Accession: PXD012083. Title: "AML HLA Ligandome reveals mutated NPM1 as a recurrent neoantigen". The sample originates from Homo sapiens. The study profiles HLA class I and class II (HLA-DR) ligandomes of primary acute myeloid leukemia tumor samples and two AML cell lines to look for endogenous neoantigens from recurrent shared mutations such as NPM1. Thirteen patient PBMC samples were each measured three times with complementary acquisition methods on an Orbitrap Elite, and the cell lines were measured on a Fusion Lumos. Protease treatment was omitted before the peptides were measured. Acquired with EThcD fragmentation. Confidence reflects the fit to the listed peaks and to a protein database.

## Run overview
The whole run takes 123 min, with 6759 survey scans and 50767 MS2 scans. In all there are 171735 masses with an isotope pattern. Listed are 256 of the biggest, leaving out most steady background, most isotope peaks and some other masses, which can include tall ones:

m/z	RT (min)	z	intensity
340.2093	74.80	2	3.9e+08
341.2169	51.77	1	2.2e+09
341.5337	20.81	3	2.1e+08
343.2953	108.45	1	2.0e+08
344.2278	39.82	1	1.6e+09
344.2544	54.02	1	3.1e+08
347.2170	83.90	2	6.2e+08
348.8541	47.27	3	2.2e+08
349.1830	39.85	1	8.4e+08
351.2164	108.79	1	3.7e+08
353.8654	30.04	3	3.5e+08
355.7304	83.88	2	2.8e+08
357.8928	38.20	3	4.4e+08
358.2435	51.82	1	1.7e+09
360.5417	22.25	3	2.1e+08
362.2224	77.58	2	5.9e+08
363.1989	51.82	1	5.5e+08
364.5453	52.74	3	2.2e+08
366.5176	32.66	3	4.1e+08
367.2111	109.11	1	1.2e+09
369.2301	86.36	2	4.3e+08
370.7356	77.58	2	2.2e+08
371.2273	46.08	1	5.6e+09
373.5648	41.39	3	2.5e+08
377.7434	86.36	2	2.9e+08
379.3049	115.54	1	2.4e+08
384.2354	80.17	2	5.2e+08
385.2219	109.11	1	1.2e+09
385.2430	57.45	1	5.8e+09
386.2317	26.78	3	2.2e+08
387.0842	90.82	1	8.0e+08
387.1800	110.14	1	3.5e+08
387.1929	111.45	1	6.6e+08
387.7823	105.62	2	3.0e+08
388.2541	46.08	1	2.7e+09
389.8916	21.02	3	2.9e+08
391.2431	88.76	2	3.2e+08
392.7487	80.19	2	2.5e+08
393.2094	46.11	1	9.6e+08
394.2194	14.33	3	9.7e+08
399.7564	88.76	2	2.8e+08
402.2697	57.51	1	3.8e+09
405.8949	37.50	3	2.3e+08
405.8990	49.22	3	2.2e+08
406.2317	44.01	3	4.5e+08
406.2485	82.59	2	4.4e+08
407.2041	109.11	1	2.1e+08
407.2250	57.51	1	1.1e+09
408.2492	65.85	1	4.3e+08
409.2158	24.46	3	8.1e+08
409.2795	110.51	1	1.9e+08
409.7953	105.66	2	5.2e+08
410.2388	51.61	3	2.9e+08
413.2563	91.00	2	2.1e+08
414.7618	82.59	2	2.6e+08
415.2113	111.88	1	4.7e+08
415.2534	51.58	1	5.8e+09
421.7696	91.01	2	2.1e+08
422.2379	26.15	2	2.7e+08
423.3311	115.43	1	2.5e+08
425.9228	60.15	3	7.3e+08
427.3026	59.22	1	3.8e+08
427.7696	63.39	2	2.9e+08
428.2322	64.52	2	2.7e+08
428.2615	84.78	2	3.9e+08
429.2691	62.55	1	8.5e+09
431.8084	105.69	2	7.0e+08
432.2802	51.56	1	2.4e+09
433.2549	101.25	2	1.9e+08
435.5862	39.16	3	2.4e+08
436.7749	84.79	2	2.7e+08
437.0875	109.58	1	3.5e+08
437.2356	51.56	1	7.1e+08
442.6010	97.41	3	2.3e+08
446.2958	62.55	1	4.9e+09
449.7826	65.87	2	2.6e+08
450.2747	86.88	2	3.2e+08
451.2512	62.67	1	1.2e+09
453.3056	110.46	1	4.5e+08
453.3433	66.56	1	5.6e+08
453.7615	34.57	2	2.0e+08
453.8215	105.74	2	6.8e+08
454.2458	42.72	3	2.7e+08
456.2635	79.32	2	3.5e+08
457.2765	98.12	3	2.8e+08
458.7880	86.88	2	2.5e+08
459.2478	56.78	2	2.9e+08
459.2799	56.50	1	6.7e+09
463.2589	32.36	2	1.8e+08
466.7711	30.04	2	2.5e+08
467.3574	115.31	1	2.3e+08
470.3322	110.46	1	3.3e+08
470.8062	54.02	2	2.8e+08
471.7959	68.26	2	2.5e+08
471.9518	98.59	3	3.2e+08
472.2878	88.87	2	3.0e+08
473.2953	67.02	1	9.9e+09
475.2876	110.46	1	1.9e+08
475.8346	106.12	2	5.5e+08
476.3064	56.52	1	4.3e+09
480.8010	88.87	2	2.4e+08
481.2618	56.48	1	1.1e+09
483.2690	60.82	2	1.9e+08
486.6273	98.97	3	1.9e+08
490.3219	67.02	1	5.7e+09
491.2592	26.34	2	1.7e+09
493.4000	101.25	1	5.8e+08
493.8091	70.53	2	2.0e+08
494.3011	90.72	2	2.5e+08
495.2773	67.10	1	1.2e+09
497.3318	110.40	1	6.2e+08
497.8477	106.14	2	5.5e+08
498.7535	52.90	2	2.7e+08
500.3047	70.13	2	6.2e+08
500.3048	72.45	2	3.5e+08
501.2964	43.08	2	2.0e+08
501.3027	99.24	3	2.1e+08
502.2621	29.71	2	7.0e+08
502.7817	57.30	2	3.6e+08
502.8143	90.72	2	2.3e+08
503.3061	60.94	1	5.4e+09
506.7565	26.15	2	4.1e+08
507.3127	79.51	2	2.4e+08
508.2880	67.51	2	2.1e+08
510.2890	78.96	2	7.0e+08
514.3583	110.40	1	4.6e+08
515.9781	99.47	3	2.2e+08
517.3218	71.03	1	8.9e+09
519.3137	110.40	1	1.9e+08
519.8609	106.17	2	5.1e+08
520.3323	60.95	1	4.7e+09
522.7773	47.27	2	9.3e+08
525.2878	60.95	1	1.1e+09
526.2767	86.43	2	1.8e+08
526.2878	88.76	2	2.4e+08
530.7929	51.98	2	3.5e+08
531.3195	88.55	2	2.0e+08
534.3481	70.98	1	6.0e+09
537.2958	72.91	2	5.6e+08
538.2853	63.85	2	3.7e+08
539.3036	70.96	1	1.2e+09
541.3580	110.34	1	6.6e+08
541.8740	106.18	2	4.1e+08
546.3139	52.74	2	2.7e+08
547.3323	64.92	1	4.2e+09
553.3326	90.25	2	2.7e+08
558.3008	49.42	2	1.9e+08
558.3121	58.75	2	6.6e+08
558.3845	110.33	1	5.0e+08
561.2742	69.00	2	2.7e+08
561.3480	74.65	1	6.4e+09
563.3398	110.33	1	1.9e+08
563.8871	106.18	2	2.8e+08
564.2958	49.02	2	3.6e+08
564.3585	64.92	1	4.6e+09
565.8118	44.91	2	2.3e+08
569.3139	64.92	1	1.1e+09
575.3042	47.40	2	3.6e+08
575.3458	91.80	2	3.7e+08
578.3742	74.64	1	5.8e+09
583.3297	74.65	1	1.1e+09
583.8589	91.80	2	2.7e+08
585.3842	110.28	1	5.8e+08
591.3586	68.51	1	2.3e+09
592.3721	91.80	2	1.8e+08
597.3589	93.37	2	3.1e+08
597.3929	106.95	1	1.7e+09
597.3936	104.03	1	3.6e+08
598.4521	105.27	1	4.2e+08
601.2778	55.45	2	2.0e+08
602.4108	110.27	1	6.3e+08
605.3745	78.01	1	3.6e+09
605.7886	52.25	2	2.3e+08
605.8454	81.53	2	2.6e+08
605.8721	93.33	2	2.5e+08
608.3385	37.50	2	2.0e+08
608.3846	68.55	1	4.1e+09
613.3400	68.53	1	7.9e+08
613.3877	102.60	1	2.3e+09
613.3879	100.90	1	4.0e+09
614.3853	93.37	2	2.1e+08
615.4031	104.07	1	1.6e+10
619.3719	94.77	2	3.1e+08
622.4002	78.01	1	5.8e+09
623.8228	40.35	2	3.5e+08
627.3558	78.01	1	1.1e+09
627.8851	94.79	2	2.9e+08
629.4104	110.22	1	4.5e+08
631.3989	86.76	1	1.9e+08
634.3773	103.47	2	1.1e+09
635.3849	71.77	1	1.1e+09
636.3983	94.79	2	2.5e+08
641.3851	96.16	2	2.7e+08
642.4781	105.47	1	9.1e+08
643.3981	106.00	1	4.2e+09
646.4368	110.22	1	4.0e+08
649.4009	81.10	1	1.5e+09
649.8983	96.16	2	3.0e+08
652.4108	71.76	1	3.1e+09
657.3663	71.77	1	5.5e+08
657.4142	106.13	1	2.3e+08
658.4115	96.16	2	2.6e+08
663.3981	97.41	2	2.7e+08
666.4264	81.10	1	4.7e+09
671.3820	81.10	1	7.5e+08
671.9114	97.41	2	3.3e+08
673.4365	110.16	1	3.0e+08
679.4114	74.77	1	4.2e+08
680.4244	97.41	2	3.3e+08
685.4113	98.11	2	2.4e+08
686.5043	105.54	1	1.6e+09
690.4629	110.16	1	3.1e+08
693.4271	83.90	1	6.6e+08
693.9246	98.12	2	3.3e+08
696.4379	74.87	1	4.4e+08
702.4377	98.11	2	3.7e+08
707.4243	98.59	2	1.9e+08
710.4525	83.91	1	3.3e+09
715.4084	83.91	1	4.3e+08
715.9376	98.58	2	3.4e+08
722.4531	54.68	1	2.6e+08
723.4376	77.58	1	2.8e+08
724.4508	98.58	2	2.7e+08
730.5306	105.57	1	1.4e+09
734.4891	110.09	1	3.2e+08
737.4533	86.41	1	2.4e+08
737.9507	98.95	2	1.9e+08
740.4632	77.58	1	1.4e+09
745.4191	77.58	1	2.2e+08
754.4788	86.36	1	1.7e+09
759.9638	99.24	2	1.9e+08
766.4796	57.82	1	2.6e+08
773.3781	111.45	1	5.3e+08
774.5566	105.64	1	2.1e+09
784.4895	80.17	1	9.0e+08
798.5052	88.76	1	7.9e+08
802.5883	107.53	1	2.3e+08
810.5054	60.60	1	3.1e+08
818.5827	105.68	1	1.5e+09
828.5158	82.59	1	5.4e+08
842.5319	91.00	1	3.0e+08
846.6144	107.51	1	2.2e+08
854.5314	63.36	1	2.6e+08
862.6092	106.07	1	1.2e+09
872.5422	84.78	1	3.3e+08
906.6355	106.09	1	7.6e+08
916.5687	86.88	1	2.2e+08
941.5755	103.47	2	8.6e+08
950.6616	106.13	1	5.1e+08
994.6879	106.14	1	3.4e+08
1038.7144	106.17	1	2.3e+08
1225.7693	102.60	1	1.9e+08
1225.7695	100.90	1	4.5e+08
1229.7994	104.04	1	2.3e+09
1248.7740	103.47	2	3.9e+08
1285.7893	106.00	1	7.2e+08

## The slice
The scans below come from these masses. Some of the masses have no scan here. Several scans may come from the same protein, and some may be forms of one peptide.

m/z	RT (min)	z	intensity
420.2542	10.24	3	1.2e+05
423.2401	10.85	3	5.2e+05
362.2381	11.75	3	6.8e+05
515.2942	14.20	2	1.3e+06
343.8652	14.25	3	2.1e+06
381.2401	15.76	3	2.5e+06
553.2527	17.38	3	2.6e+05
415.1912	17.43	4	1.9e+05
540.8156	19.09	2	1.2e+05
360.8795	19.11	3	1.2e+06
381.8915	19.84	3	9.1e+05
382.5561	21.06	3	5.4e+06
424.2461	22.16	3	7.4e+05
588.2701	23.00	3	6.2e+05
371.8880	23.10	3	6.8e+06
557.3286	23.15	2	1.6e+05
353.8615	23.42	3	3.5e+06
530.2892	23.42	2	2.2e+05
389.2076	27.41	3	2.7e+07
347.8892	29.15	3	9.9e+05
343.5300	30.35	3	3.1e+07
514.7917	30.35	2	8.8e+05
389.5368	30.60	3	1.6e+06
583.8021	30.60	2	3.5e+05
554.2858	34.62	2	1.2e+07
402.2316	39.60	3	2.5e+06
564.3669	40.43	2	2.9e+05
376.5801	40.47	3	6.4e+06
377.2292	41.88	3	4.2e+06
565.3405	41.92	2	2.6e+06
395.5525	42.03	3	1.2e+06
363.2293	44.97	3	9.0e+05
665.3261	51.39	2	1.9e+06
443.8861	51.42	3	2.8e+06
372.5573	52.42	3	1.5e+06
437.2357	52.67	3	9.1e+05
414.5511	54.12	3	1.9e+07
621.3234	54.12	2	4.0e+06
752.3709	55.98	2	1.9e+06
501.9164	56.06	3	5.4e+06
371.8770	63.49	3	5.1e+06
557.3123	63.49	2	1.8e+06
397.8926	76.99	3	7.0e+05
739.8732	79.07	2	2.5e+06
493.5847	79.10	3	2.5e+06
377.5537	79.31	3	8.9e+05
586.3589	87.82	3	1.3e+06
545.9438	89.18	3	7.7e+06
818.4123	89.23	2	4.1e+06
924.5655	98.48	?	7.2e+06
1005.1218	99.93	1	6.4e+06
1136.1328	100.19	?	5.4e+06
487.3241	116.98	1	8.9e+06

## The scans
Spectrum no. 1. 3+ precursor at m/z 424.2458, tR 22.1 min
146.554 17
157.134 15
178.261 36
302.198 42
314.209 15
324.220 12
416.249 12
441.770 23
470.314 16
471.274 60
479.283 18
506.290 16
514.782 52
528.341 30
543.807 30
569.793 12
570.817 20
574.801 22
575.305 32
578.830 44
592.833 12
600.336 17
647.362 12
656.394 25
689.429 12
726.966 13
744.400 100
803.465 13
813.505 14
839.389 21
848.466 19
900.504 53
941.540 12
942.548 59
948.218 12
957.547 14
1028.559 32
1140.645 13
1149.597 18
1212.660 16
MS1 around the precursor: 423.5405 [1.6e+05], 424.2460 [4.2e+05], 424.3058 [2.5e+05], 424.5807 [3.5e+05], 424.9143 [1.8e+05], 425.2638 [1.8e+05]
Match: ALEERQRQKL (firm)
From: MAP7 domain-containing protein 1 (MAP7D1, Q3KQU3)
Peak assignments: 744.400 c6, 471.274 z7²⁺, 942.548 z7+H, 900.504 c7, 514.782 c8²⁺, 578.830 c9²⁺, 1028.559 c8, 528.341 z4, 543.807 y8²⁺, 656.394 z5, 479.283 y7²⁺, 157.134 a2, 957.547 y7, 813.505 z6+H, 941.540 z7

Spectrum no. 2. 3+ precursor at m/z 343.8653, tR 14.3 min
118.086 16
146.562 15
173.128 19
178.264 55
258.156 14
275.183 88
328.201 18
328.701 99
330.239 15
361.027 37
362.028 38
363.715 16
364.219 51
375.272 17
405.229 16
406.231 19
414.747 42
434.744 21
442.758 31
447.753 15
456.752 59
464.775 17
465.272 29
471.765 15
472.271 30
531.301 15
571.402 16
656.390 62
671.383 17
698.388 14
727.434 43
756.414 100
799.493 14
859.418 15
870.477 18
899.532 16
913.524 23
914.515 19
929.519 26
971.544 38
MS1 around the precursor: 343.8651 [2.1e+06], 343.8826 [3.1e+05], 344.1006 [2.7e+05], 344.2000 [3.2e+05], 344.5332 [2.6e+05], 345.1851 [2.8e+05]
Match: TRQPRATTV (firm)
From: Patatin-like phospholipase domain-containing protein 6 (PNPLA6, Q8IY17)
Peak assignments: 756.414 z7, 328.701 c5²⁺, 275.183 c2, 656.390 c5, 456.752 b8²⁺, 364.219 c6²⁺, 727.434 c6, 414.747 c7²⁺, 465.272 c8²⁺, 929.519 c8, 913.524 z8+H, 406.231 b7²⁺, 464.775 y8²⁺, 118.086 y1, 531.301 z5, 447.753 b8-H2O²⁺, 258.156 b2

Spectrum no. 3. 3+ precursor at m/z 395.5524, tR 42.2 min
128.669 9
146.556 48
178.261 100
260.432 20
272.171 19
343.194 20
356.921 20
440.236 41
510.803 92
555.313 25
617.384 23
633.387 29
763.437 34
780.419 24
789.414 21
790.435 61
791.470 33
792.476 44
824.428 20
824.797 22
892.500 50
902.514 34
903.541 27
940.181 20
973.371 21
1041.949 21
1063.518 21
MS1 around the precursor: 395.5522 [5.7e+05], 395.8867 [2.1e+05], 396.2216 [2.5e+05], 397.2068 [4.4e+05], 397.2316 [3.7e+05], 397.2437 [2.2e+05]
Match: HEREIPLKY (firm)
From: GPI-anchor transamidase component PIGS (PIGS, Q96S52)
Peak assignments: 510.803 c8²⁺, 892.500 c7, 440.236 c3, 902.514 z7, 633.387 y5, 617.384 z5

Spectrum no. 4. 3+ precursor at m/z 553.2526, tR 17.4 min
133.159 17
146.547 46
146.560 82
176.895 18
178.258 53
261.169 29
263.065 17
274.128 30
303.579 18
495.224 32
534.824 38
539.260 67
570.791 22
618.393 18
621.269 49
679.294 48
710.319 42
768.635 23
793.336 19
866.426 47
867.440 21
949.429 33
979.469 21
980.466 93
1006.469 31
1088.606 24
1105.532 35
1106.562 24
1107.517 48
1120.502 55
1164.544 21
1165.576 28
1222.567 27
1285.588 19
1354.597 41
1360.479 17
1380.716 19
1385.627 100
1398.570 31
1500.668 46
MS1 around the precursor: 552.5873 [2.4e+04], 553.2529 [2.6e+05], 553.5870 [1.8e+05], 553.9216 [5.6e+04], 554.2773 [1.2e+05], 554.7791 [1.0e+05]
Match: SRDYNGRNQGGYDR (firm)
From: RNA-binding protein 3 (RBM3, P98179)
Peak assignments: 1385.627 c12, 980.466 c8, 539.260 c4, 1120.502 z10, 1107.517 c9-H, 679.294 z6, 866.426 c7, 1500.668 c13, 710.319 c6, 949.429 z8, 495.224 z4+H, 1006.469 z9, 1398.570 z12, 274.128 z2, 261.169 c2, 1222.567 c11, 1164.544 c10-H, 793.336 z7

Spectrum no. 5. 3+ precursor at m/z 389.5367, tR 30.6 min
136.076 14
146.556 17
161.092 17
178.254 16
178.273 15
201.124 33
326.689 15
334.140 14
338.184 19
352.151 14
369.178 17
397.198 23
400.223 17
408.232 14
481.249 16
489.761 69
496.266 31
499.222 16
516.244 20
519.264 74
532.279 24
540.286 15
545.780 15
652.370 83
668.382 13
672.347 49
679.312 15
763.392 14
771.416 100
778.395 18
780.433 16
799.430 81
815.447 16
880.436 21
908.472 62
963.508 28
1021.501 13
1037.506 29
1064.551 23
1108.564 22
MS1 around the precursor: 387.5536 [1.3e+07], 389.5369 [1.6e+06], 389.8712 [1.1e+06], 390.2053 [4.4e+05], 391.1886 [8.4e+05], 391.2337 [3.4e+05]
Match: STYFRVHEK (firm)
From: Zinc finger protein 627 (ZNF627, Q7L945)
Peak assignments: 771.416 c6, 652.370 z5, 799.430 z6, 519.264 c8²⁺, 489.761 y7²⁺, 908.472 c7, 672.347 c5, 496.266 z4, 1037.506 c8, 963.508 z7+H, 532.279 z8²⁺, 397.198 z3, 1064.551 z8+H, 516.244 c4, 369.178 c3, 161.092 a2, 400.223 z6²⁺, 481.249 y7-NH3²⁺, 499.222 b4, 815.447 y6, 326.689 z5²⁺, 540.286 y8²⁺, 408.232 y6²⁺, 352.151 b3, 136.076 imm(Y), 334.140 b3-H2O, 668.382 y5

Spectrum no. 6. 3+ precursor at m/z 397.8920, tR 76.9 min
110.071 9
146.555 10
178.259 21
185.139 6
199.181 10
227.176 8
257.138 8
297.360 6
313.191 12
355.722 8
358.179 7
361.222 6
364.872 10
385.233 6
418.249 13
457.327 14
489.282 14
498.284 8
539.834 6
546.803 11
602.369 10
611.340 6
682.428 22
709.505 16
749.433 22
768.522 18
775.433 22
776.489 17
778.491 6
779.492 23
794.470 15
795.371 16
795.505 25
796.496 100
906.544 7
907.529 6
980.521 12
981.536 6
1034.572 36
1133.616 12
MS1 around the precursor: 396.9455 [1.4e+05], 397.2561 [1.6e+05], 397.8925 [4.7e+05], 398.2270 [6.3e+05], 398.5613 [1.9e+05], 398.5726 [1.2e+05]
Match: VPFGALFRER (firm)
From: Peroxiredoxin-like 2C (PRXL2C, Q7RTV5)
Peak assignments: 1034.572 c9, 749.433 c7, 775.433 z6, 489.282 c5, 418.249 c4, 546.803 y9²⁺, 364.872 y9³⁺, 602.369 c6, 498.284 y8²⁺, 361.222 c3

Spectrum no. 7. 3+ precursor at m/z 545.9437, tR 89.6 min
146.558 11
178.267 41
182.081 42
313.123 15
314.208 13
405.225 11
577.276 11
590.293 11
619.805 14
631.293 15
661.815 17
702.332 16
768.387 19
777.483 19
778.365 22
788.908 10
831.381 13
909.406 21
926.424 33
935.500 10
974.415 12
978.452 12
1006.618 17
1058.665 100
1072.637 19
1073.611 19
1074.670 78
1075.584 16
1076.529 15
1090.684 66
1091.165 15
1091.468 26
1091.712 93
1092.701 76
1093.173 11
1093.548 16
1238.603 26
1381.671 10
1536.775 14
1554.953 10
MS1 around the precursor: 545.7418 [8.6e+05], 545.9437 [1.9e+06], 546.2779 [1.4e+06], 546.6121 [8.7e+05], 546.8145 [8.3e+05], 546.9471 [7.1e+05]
Match: HTHPPDEFLFTPVV (good)
From: Macrophage colony-stimulating factor 1 receptor (CSF1R, P07333)
Peak assignments: 1238.603 c10, 768.387 c13²⁺, 661.815 b11²⁺, 702.332 c6, 619.805 c10²⁺, 314.208 y3, 831.381 c7, 978.452 c8, 935.500 z8, 1381.671 z12

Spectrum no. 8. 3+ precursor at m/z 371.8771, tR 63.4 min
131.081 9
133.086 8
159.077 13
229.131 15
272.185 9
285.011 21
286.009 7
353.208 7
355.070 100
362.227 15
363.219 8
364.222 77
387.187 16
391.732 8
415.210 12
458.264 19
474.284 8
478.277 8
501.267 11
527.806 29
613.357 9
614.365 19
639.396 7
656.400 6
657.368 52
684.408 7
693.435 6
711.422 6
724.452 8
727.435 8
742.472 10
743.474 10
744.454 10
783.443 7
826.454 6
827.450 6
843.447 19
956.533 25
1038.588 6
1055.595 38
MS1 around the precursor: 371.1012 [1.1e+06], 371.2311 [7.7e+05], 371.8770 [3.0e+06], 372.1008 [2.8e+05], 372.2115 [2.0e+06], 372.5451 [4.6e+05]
Match: SAIDPRWLR (firm)
From: DNA polymerase delta catalytic subunit (POLD1, P28340)
Peak assignments: 364.222 y5²⁺, 657.368 c6, 956.533 c8, 614.365 z4, 458.264 z3, 843.447 c7, 387.187 b4, 229.131 y3-NH3²⁺, 159.077 b2, 501.267 c5, 613.357 y4-NH3, 131.081 a2, 272.185 z2, 474.284 y3, 478.277 y7²⁺, 727.435 y5, 827.450 z6+H, 711.422 z5

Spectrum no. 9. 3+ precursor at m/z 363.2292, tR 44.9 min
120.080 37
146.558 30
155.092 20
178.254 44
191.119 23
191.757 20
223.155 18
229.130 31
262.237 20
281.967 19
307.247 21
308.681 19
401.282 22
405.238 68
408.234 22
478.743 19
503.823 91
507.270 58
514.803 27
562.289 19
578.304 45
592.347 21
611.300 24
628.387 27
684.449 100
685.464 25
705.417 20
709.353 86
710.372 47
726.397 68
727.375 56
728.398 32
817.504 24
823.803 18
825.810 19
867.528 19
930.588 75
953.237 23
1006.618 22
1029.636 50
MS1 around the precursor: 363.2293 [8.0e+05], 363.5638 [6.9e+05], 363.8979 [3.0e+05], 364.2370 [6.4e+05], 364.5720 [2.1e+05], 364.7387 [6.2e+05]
Match: HIHSVIILR (good)
From: Lys-63-specific deubiquitinase BRCC36 (BRCC3, P46736)
Peak assignments: 684.449 z6, 930.588 c8, 405.238 c3, 685.464 z6+H, 817.504 c7, 401.282 y3, 155.092 c1, 223.155 a2

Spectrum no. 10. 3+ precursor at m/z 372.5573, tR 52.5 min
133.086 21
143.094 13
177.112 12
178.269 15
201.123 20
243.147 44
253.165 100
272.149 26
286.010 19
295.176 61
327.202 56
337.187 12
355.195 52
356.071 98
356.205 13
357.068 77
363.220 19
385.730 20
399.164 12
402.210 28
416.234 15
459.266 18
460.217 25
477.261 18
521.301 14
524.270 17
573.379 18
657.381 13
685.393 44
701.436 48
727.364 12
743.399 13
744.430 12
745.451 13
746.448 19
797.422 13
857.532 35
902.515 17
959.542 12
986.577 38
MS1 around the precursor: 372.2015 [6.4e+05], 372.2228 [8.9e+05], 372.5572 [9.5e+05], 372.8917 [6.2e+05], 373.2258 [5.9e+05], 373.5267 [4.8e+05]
Match: VVFPLQREK (firm)
From: DNA polymerase theta (POLQ, O75417)
Peak assignments: 701.436 c6, 986.577 c8, 857.532 c7, 272.149 y4-NH3²⁺, 385.730 y6²⁺, 459.266 y7²⁺, 573.379 c5, 902.515 z7+H, 416.234 z3, 657.381 z5

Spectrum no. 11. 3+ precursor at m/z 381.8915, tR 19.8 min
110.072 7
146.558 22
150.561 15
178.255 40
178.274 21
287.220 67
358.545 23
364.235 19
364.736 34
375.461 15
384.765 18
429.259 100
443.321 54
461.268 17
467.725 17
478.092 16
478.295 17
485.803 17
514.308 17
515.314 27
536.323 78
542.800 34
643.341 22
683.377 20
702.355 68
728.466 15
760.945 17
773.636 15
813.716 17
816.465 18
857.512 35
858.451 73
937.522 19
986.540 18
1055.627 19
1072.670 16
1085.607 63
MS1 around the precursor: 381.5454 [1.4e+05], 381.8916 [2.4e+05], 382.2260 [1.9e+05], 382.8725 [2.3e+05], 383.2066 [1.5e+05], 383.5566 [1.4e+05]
Match: not identified

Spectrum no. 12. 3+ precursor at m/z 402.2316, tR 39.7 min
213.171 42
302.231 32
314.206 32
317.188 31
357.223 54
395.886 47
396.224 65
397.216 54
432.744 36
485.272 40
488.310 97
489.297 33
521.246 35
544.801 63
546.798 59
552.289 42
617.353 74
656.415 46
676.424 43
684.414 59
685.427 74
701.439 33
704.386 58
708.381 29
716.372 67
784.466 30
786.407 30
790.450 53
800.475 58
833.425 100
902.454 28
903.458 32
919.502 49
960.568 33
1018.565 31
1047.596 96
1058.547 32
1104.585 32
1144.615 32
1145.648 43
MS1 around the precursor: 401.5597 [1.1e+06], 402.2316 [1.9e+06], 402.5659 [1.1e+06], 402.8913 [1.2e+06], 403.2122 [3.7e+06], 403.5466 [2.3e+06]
Match: ELFNRIEKR (good)
From: RNA polymerase-associated protein RTF1 homolog (RTF1, Q92541)
Peak assignments: 1047.596 c8, 685.427 z5, 396.224 precursor-H2O³⁺, 684.414 y5-NH3, 800.475 z6+H, 790.450 c6, 919.502 c7, 701.439 y5

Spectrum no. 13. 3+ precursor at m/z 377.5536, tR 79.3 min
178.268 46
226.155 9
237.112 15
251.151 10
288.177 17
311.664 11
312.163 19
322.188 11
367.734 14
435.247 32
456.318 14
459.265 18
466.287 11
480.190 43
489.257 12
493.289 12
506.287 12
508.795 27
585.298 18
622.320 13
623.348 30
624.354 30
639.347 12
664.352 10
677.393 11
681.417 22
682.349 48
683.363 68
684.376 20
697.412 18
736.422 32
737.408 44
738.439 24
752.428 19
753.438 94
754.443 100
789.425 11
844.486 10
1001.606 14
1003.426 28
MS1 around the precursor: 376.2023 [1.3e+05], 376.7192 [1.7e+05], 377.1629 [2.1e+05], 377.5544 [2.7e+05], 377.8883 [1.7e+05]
Match: NRFAWPKVL (firm)
From: Band 4.1-like protein 3 (EPB41L3, Q9Y2J2)
Peak assignments: 435.247 c3, 508.795 c8²⁺, 459.265 c7²⁺, 697.412 z6, 288.177 c2, 456.318 y4, 506.287 c4, 489.257 b4, 789.425 c6, 844.486 z7

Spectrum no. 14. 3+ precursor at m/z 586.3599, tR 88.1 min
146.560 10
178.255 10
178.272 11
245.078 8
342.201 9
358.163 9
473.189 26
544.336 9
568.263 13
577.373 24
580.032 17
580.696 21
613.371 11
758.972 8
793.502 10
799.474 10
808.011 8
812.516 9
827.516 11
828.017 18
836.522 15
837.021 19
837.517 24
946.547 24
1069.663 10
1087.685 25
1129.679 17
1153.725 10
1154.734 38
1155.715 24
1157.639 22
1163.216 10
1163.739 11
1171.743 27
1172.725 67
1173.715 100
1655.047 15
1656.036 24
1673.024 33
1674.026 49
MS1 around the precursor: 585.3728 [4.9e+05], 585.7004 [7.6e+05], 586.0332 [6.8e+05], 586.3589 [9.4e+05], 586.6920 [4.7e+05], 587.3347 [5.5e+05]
Match: not identified

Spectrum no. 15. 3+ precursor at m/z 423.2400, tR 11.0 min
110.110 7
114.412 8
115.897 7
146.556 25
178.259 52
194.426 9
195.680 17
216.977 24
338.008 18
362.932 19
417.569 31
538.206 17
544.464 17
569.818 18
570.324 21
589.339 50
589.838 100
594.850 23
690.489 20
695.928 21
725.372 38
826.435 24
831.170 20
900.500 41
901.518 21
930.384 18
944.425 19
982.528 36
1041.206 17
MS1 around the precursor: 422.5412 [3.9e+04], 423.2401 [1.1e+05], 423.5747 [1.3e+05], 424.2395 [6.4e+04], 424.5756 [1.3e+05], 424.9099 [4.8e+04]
Match: HTIAPMGTRRK (firm)
From: Kelch-like protein 20 (KLHL20, Q9Y2M5)
Peak assignments: 900.500 z8, 725.372 c7, 982.528 c9, 417.569 precursor-NH3³⁺, 826.435 c8, 570.324 c10²⁺+i, 569.818 c10²⁺

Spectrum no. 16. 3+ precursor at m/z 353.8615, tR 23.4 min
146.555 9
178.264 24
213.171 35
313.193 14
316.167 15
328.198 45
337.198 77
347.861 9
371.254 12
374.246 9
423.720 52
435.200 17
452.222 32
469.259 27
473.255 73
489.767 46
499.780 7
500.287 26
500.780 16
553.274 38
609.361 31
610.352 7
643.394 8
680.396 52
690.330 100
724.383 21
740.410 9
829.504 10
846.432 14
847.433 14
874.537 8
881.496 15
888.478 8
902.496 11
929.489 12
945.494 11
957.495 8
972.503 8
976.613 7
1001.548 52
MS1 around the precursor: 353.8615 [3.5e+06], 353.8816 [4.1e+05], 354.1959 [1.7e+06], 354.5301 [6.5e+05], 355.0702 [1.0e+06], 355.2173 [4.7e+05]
Match: YRDTHRVL (firm)
From: Dol-P-Man:Man(7)GlcNAc(2)-PP-Dol alpha-1,6-mannosyltransferase (ALG12, Q9BV10)
Peak assignments: 690.330 c5, 337.198 c2, 473.255 c7²⁺, 423.720 c6²⁺, 553.274 c4, 452.222 c3, 609.361 z5, 724.383 z6, 435.200 b3, 881.496 z7+H, 847.433 c6+i, 846.432 c6, 313.193 y5²⁺, 371.254 z3, 945.494 c7, 740.410 y6, 347.861 precursor-H2O³⁺

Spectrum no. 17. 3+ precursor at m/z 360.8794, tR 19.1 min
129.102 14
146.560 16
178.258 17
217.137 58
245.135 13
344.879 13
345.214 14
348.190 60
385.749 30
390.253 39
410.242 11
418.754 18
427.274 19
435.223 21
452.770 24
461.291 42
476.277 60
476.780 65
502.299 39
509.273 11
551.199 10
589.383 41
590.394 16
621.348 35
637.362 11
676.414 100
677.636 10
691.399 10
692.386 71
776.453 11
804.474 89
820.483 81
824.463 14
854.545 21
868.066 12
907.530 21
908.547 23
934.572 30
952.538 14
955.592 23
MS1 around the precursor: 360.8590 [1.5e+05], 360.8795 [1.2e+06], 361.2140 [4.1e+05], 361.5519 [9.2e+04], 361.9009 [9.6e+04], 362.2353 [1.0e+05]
Match: MIKAKSQFK (firm)
From: AP-1 complex subunit mu-1 (AP1M1, Q9BXS5)
Peak assignments: 676.414 c6, 804.474 c7, 820.483 z7, 692.386 z6, 476.780 c8²⁺+i, 476.277 c8²⁺, 217.137 a2, 461.291 c4, 589.383 c5, 390.253 c3, 621.348 z5, 934.572 z8+H, 418.754 y7²⁺, 129.102 y1-H2O, 245.135 b2, 637.362 y5, 509.273 y4, 410.242 y7-NH3²⁺

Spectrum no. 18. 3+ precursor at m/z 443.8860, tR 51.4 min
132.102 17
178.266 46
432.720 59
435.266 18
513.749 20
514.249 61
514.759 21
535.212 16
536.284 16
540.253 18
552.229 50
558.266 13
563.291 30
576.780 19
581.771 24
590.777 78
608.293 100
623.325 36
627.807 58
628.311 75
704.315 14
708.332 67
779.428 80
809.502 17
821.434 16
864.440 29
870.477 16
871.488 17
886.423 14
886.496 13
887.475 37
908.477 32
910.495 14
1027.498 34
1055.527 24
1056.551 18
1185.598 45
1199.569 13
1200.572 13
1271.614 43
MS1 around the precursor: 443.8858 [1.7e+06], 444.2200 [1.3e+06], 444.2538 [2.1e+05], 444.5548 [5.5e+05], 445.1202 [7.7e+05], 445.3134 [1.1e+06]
Match: EEFERRYSTL (firm)
From: Zinc finger SWIM domain-containing protein 1 (ZSWIM1, Q9BR11)
Peak assignments: 608.293 c9²⁺, 779.428 z6, 590.777 b9-H2O²⁺, 708.332 c5, 514.249 c7²⁺, 432.720 c6²⁺, 552.229 c4, 1185.598 z9+H, 623.325 z5, 1027.498 c7, 908.477 z7, 864.440 c6, 1055.527 z8, 1056.551 z8+H, 540.253 b8-H2O²⁺, 132.102 y1, 536.284 y8²⁺, 535.212 b4

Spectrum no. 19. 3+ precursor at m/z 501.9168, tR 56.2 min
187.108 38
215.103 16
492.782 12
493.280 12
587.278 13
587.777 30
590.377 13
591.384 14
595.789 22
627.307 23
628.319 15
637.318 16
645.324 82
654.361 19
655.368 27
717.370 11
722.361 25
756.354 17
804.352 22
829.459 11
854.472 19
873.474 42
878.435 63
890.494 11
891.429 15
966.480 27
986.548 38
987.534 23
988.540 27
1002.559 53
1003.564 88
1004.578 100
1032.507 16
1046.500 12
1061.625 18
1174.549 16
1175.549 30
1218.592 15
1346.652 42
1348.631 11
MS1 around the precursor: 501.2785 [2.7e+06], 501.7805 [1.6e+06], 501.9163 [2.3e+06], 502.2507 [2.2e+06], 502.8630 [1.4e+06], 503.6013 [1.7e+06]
Match: DVVSHPPEGPWQR (firm)
From: DNA polymerase delta catalytic subunit (POLD1, P28340)
Peak assignments: 645.324 y11²⁺, 878.435 c8, 1346.652 c12, 187.108 a2, 587.777 z10²⁺, 966.480 y8, 627.307 z5, 595.789 y10²⁺, 756.354 z6, 1032.507 c10, 215.103 b2, 1174.549 z10, 637.318 z11²⁺, 628.319 z5+H, 1218.592 c11, 587.278 y10-NH3²⁺

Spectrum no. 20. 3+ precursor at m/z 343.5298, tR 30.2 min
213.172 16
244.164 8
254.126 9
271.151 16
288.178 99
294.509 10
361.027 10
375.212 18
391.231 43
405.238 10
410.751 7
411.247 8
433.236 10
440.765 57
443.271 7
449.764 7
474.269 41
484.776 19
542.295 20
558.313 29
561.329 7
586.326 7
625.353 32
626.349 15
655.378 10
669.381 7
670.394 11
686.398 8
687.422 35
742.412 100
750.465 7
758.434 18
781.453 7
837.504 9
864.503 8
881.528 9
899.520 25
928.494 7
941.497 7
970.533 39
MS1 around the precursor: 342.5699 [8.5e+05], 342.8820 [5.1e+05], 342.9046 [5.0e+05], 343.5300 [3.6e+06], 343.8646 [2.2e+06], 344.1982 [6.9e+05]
Match: NRSIHRVF (firm)
From: Patatin-like phospholipase domain-containing protein 6 (PNPLA6, Q8IY17)
Peak assignments: 742.412 z6, 288.178 c2, 440.765 c7²⁺, 391.231 c6²⁺, 625.353 c5, 558.313 y4, 899.520 z7+H, 542.295 z4, 375.212 c3, 758.434 y6, 271.151 b2, 405.238 z3, 655.378 z5, 254.126 b2-NH3, 781.453 c6, 449.764 z7²⁺

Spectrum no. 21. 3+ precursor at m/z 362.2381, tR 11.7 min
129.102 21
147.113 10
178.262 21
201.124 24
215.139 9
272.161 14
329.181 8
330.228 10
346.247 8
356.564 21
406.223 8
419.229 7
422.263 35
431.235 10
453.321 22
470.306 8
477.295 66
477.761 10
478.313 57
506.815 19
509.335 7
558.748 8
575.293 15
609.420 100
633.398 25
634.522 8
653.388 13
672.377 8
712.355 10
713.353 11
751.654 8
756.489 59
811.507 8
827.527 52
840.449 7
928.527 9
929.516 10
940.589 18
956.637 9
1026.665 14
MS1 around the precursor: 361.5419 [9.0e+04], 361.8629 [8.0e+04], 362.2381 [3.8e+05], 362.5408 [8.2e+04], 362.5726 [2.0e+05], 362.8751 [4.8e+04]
Match: KLPPRFAKK (firm)
From: Protein PRRC2C (PRRC2C, Q9Y520)
Peak assignments: 609.420 c5, 477.295 z4, 756.489 c6, 478.313 c8²⁺, 827.527 c7, 422.263 y7²⁺, 633.398 z5, 453.321 c4, 356.564 precursor-NH3³⁺, 129.102 y1-H2O, 940.589 z8, 147.113 y1, 330.228 z3, 346.247 y3

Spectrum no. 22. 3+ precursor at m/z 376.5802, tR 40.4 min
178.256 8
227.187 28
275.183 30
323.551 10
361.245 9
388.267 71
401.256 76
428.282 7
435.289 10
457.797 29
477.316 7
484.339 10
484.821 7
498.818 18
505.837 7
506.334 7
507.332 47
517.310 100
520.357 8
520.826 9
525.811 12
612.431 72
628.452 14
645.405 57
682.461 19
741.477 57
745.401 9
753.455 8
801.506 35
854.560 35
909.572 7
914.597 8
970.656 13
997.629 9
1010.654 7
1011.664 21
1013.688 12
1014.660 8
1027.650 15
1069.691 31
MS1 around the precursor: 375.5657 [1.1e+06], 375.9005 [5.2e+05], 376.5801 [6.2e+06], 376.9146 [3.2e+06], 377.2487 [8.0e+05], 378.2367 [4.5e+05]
Match: TRIEKRIVI (firm)
From: Band 4.1-like protein 3 (EPB41L3, Q9Y2J2) (or a close relative)
Peak assignments: 517.310 c4, 401.256 c6²⁺, 612.431 z5, 388.267 c3, 645.405 c5, 741.477 z6, 507.332 c8²⁺, 801.506 c6, 854.560 z7, 275.183 c2, 457.797 c7²⁺, 1011.664 z8+H, 498.818 b8²⁺, 628.452 y5, 484.339 z4, 914.597 c7, 1010.654 z8, 506.334 z8²⁺+i, 505.837 z8²⁺

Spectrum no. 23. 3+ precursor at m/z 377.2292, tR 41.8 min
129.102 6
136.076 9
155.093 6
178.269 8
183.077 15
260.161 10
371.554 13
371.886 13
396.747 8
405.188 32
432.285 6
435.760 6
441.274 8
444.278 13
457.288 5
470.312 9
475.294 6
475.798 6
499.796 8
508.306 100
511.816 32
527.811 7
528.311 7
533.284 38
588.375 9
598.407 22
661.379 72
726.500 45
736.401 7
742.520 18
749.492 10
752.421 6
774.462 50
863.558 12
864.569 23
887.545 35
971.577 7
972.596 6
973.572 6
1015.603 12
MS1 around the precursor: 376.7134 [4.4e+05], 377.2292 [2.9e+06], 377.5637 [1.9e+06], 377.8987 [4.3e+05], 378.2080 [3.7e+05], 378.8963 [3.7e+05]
Match: YSHKKILQL (firm)
From: Phosphatidylinositol 3,4,5-trisphosphate 5-phosphatase 1 (INPP5D, Q92835)
Peak assignments: 508.306 c8²⁺, 661.379 c5, 774.462 c6, 726.500 z6, 533.284 c4, 887.545 c7, 405.188 c3, 864.569 z7+H, 598.407 z5, 742.520 y6, 371.886 precursor-NH3³⁺+i, 371.554 precursor-NH3³⁺, 444.278 c7²⁺, 863.558 z7, 1015.603 c8, 260.161 y2, 136.076 imm(Y), 470.312 z4, 499.796 b8²⁺, 435.760 b7²⁺, 475.798 z8²⁺, 475.294 y8-NH3²⁺, 432.285 z7²⁺

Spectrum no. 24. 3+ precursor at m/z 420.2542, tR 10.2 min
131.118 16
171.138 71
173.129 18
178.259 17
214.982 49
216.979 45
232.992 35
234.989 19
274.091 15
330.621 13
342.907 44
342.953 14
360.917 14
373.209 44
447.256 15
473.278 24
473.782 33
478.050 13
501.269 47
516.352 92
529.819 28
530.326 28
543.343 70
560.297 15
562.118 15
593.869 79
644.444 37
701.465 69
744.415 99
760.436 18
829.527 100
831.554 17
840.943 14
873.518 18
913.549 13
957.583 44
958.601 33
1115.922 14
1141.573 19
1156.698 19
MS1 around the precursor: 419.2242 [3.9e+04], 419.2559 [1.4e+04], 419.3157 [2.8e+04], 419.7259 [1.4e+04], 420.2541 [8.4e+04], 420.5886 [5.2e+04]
Match: SLIGKKGQQKTA (firm)
From: Histone H2A.V (H2AZ2, Q71UI9)
Peak assignments: 829.527 c8, 744.415 z7, 516.352 c5, 593.869 c11²⁺, 543.343 c10²⁺, 701.465 c7, 957.583 c9, 644.444 c6, 529.819 y10²⁺, 473.278 y9²⁺, 760.436 y7, 873.518 z8+H, 173.129 a2, 447.256 y4

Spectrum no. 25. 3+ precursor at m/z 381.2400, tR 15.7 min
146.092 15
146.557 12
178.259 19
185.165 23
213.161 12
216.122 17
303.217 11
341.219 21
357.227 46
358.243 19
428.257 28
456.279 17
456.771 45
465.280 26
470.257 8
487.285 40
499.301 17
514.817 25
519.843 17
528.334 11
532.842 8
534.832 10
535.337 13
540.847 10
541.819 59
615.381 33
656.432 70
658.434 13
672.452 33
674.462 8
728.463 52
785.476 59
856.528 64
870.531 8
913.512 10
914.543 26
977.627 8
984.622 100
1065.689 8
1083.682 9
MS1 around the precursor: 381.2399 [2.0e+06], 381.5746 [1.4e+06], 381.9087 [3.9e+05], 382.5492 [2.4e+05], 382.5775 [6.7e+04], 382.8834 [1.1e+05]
Match: LVQEKIQKR (firm)
From: Actin nucleation-promoting factor WAS (WAS, P42768)
Peak assignments: 984.622 c8, 656.432 z5, 856.528 c7, 785.476 z6, 728.463 c6, 456.771 y7-NH3²⁺, 487.285 c4, 672.452 y5, 615.381 c5, 465.280 y7²⁺, 914.543 z7+H, 514.817 y8²⁺, 185.165 a2, 341.219 b3, 358.243 c3, 456.279 y7-H2O²⁺, 213.161 b2, 528.334 z4, 303.217 y2, 470.257 b4

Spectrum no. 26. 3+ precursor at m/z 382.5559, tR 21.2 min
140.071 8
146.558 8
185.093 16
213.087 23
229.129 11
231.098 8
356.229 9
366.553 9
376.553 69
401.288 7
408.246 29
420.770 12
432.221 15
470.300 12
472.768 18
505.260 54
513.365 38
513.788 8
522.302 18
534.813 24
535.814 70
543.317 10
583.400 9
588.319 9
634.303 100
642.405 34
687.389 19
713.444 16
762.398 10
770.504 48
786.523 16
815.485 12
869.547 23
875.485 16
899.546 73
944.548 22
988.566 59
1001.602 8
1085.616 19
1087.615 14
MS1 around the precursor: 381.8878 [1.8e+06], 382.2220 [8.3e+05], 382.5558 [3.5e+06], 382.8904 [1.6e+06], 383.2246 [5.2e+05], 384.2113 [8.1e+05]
Match: ETEKEKILR (firm)
From: Phosphatidylinositol 3,4,5-trisphosphate 5-phosphatase 1 (INPP5D, Q92835)
Peak assignments: 634.303 c5, 899.546 z7, 376.553 precursor-H2O³⁺, 988.566 c8, 505.260 c4, 770.504 z6, 513.365 z4, 642.405 z5, 213.087 b2-H2O, 875.485 c7, 786.523 y6, 762.398 c6, 231.098 b2, 1001.602 z8+H, 401.288 y3

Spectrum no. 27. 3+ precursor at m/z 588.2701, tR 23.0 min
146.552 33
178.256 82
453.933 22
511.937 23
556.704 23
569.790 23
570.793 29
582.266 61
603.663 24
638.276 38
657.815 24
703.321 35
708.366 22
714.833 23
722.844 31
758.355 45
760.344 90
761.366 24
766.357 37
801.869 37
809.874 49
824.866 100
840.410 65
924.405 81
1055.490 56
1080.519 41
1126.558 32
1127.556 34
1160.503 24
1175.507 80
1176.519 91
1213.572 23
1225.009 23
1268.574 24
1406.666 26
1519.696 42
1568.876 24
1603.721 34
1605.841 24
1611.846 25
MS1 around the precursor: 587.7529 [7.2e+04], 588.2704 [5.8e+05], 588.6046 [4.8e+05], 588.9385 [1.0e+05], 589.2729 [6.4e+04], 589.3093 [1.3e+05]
Match: SGSSNTSTANRSTHNEL (firm)
From: Max-interacting protein 1 (MXI1, P50539)
Peak assignments: 824.866 c16²⁺, 760.344 c15²⁺, 924.405 c10, 840.410 z7, 582.266 precursor-H2O³⁺, 809.874 y15²⁺, 758.355 z14²⁺, 1519.696 c15, 1080.519 c11, 638.276 c7, 801.869 z15²⁺, 766.357 y14²⁺, 703.321 c14²⁺, 1127.556 z10+i, 1126.558 z10, 722.844 y13²⁺, 1268.574 c13, 657.815 z12²⁺, 1213.572 z11, 714.833 z13²⁺

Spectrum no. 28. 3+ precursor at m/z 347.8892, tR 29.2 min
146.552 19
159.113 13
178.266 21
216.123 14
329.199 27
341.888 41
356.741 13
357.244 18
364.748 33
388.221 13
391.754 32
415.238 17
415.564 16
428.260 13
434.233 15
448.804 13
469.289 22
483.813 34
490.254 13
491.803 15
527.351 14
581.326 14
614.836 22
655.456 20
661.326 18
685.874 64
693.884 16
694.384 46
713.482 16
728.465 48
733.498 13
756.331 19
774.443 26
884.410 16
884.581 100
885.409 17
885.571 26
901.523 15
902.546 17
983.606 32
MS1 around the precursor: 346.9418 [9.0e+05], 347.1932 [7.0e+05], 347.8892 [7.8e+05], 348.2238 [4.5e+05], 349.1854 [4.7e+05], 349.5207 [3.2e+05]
Match: EALGKVIRR (firm)
From: TRAF3-interacting protein 1 (TRAF3IP1, Q8TDR0)
Peak assignments: 884.581 c8, 728.465 c7, 341.888 precursor-H2O³⁺, 364.748 y6²⁺, 655.456 z5, 713.482 z6+H, 527.351 z4, 581.326 b6-NH3, 388.221 c4, 356.741 z6²⁺, 448.804 z8²⁺

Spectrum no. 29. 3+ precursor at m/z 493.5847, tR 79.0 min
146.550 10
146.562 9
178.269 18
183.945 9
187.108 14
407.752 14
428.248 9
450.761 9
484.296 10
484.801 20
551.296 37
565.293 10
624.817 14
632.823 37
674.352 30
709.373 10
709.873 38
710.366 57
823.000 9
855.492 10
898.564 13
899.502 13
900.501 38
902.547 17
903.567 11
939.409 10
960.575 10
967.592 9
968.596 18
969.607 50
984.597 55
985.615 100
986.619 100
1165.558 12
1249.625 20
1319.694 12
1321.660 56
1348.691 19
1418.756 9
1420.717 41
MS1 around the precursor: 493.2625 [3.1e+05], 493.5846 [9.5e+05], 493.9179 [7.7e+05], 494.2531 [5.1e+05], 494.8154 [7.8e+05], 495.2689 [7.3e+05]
Match: DVYWDIEGAVRR (good)
From: GPI-anchor transamidase component PIGS (PIGS, Q96S52)
Peak assignments: 1321.660 c11, 632.823 y10²⁺, 551.296 y9²⁺, 674.352 z11²⁺, 624.817 z10²⁺, 187.108 a2, 1165.558 c10, 484.296 y4-NH3

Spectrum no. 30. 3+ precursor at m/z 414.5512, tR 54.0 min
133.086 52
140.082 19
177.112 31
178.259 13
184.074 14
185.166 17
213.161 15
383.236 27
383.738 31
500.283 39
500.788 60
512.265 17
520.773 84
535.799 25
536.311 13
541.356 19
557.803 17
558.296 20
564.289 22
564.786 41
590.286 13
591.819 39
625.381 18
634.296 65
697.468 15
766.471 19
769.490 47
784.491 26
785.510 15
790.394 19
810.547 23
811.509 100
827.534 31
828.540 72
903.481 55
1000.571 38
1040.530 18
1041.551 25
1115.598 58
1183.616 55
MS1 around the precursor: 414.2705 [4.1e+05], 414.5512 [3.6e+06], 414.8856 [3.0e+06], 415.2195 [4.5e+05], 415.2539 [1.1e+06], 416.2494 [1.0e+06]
Match: [-17.0265]-QDAYRRIHSL (firm)
From: Lys-63-specific deubiquitinase BRCC36 (BRCC3, P46736)
Peak assignments: 520.773 c8²⁺, 634.296 c5, 1115.598 z9+H, 903.481 c7, 500.283 z8²⁺, 1000.571 z8+H, 383.236 z6²⁺, 564.289 c9²⁺, 766.471 z6+H, 790.394 c6, 1040.530 c8, 625.381 y5, 557.803 z9²⁺, 512.265 b8²⁺

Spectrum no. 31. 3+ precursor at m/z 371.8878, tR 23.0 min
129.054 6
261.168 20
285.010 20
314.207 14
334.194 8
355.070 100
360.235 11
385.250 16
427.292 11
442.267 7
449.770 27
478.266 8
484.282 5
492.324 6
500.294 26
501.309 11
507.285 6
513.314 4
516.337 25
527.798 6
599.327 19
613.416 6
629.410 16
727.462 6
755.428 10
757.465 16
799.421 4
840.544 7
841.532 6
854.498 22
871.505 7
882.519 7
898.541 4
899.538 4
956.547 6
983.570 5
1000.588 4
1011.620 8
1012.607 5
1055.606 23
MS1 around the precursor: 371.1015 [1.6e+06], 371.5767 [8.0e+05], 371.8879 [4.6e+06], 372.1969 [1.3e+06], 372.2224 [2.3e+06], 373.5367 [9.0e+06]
Match: SRVRRPETL (firm)
From: Nipped-B-like protein (NIPBL, Q6KC79)
Peak assignments: 449.770 c7²⁺, 500.294 c8²⁺, 516.337 c4, 854.498 z7, 261.168 c2, 599.327 z5, 385.250 c6²⁺, 360.235 c3, 755.428 z6, 899.538 c7+i, 898.541 c7

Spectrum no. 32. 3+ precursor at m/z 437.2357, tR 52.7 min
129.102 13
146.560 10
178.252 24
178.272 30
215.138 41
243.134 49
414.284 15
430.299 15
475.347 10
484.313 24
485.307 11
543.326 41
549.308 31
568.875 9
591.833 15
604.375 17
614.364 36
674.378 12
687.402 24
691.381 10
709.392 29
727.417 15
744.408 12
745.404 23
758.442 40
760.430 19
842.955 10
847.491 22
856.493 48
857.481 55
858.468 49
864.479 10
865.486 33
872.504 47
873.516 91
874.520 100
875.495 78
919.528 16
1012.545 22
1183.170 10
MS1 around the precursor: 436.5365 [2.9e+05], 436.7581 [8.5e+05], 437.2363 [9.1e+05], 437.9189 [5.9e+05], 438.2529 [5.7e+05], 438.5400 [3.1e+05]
Match: unidentified

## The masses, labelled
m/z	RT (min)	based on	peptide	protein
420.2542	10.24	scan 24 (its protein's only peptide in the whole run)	SLIGKKGQQKTA	H2AZ2 (rests on one peptide)
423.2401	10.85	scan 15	HTIAPMGTRRK	KLHL20
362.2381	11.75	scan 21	KLPPRFAKK	PRRC2C
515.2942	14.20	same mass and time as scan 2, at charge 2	TRQPRATTV	PNPLA6
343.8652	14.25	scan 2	TRQPRATTV	PNPLA6
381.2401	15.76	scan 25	LVQEKIQKR	WAS
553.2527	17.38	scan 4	SRDYNGRNQGGYDR	RBM3
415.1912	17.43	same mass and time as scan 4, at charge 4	SRDYNGRNQGGYDR	RBM3
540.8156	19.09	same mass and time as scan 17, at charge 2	MIKAKSQFK	AP1M1
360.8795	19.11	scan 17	MIKAKSQFK	AP1M1
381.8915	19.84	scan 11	unknown	-
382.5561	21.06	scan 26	ETEKEKILR	INPP5D
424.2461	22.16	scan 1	ALEERQRQKL	MAP7D1
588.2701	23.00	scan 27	SGSSNTSTANRSTHNEL	MXI1
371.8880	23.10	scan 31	SRVRRPETL	NIPBL
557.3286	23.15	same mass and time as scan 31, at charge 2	SRVRRPETL	NIPBL
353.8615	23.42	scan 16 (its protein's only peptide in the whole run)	YRDTHRVL	ALG12 (rests on one peptide)
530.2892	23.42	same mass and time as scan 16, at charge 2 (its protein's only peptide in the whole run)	YRDTHRVL	ALG12 (rests on one peptide)
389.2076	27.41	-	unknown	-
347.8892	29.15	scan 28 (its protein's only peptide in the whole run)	EALGKVIRR	TRAF3IP1 (rests on one peptide)
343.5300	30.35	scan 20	NRSIHRVF	PNPLA6
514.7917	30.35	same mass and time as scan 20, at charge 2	NRSIHRVF	PNPLA6
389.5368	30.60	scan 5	STYFRVHEK	ZNF627
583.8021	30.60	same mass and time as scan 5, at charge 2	STYFRVHEK	ZNF627
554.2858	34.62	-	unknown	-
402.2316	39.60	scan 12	ELFNRIEKR	RTF1
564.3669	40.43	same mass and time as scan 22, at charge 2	TRIEKRIVI	EPB41L3 (or a close relative)
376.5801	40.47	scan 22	TRIEKRIVI	EPB41L3 (or a close relative)
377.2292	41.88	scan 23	YSHKKILQL	INPP5D
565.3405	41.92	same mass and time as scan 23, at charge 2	YSHKKILQL	INPP5D
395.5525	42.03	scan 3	HEREIPLKY	PIGS
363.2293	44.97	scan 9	HIHSVIILR	BRCC3
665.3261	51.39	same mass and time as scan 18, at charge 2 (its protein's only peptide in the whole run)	EEFERRYSTL	ZSWIM1 (rests on one peptide)
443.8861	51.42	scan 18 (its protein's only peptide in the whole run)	EEFERRYSTL	ZSWIM1 (rests on one peptide)
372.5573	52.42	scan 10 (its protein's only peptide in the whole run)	VVFPLQREK	POLQ (rests on one peptide)
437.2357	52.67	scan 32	unknown	-
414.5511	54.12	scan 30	[-17.0265]-QDAYRRIHSL	BRCC3
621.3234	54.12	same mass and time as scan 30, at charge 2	[-17.0265]-QDAYRRIHSL	BRCC3
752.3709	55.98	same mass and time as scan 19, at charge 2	DVVSHPPEGPWQR	POLD1
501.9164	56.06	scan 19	DVVSHPPEGPWQR	POLD1
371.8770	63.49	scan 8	SAIDPRWLR	POLD1
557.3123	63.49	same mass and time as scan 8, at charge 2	SAIDPRWLR	POLD1
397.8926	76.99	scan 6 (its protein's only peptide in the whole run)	VPFGALFRER	PRXL2C (rests on one peptide)
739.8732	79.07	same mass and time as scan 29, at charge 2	DVYWDIEGAVRR	PIGS
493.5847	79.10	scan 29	DVYWDIEGAVRR	PIGS
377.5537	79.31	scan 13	NRFAWPKVL	EPB41L3
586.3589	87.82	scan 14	unknown	-
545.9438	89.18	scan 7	HTHPPDEFLFTPVV	CSF1R
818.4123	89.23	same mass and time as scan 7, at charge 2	HTHPPDEFLFTPVV	CSF1R
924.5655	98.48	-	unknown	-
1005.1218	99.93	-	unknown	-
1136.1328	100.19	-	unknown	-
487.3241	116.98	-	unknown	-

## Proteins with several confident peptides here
- Scans 2 and 20: 2 peptides of Patatin-like phospholipase domain-containing protein 6 (PNPLA6, Q8IY17). These scans cover residues 704-712 and 1067-1074 of its 1375 residues.
- Scans 3 and 29: 2 peptides of GPI-anchor transamidase component PIGS (PIGS, Q96S52). These scans cover residues 88-96 and 242-253 of its 555 residues.
- Scans 8 and 19: 2 peptides of DNA polymerase delta catalytic subunit (POLD1, P28340). These scans cover residues 73-81 and 294-306 of its 1107 residues.
- Scans 9 and 30: 2 peptides of Lys-63-specific deubiquitinase BRCC36 (BRCC3, P46736). These scans cover residues 73-81 and 244-253 of its 316 residues.
- Scans 13 and 22: 2 peptides of Band 4.1-like protein 3 (EPB41L3, Q9Y2J2). These scans cover residues 330-338 and 1033-1041 of its 1087 residues. 1 of the peptides could also come from a close relative.
- Scans 23 and 26: 2 peptides of Phosphatidylinositol 3,4,5-trisphosphate 5-phosphatase 1 (INPP5D, Q92835). These scans cover residues 339-347 and 362-370 of its 1189 residues.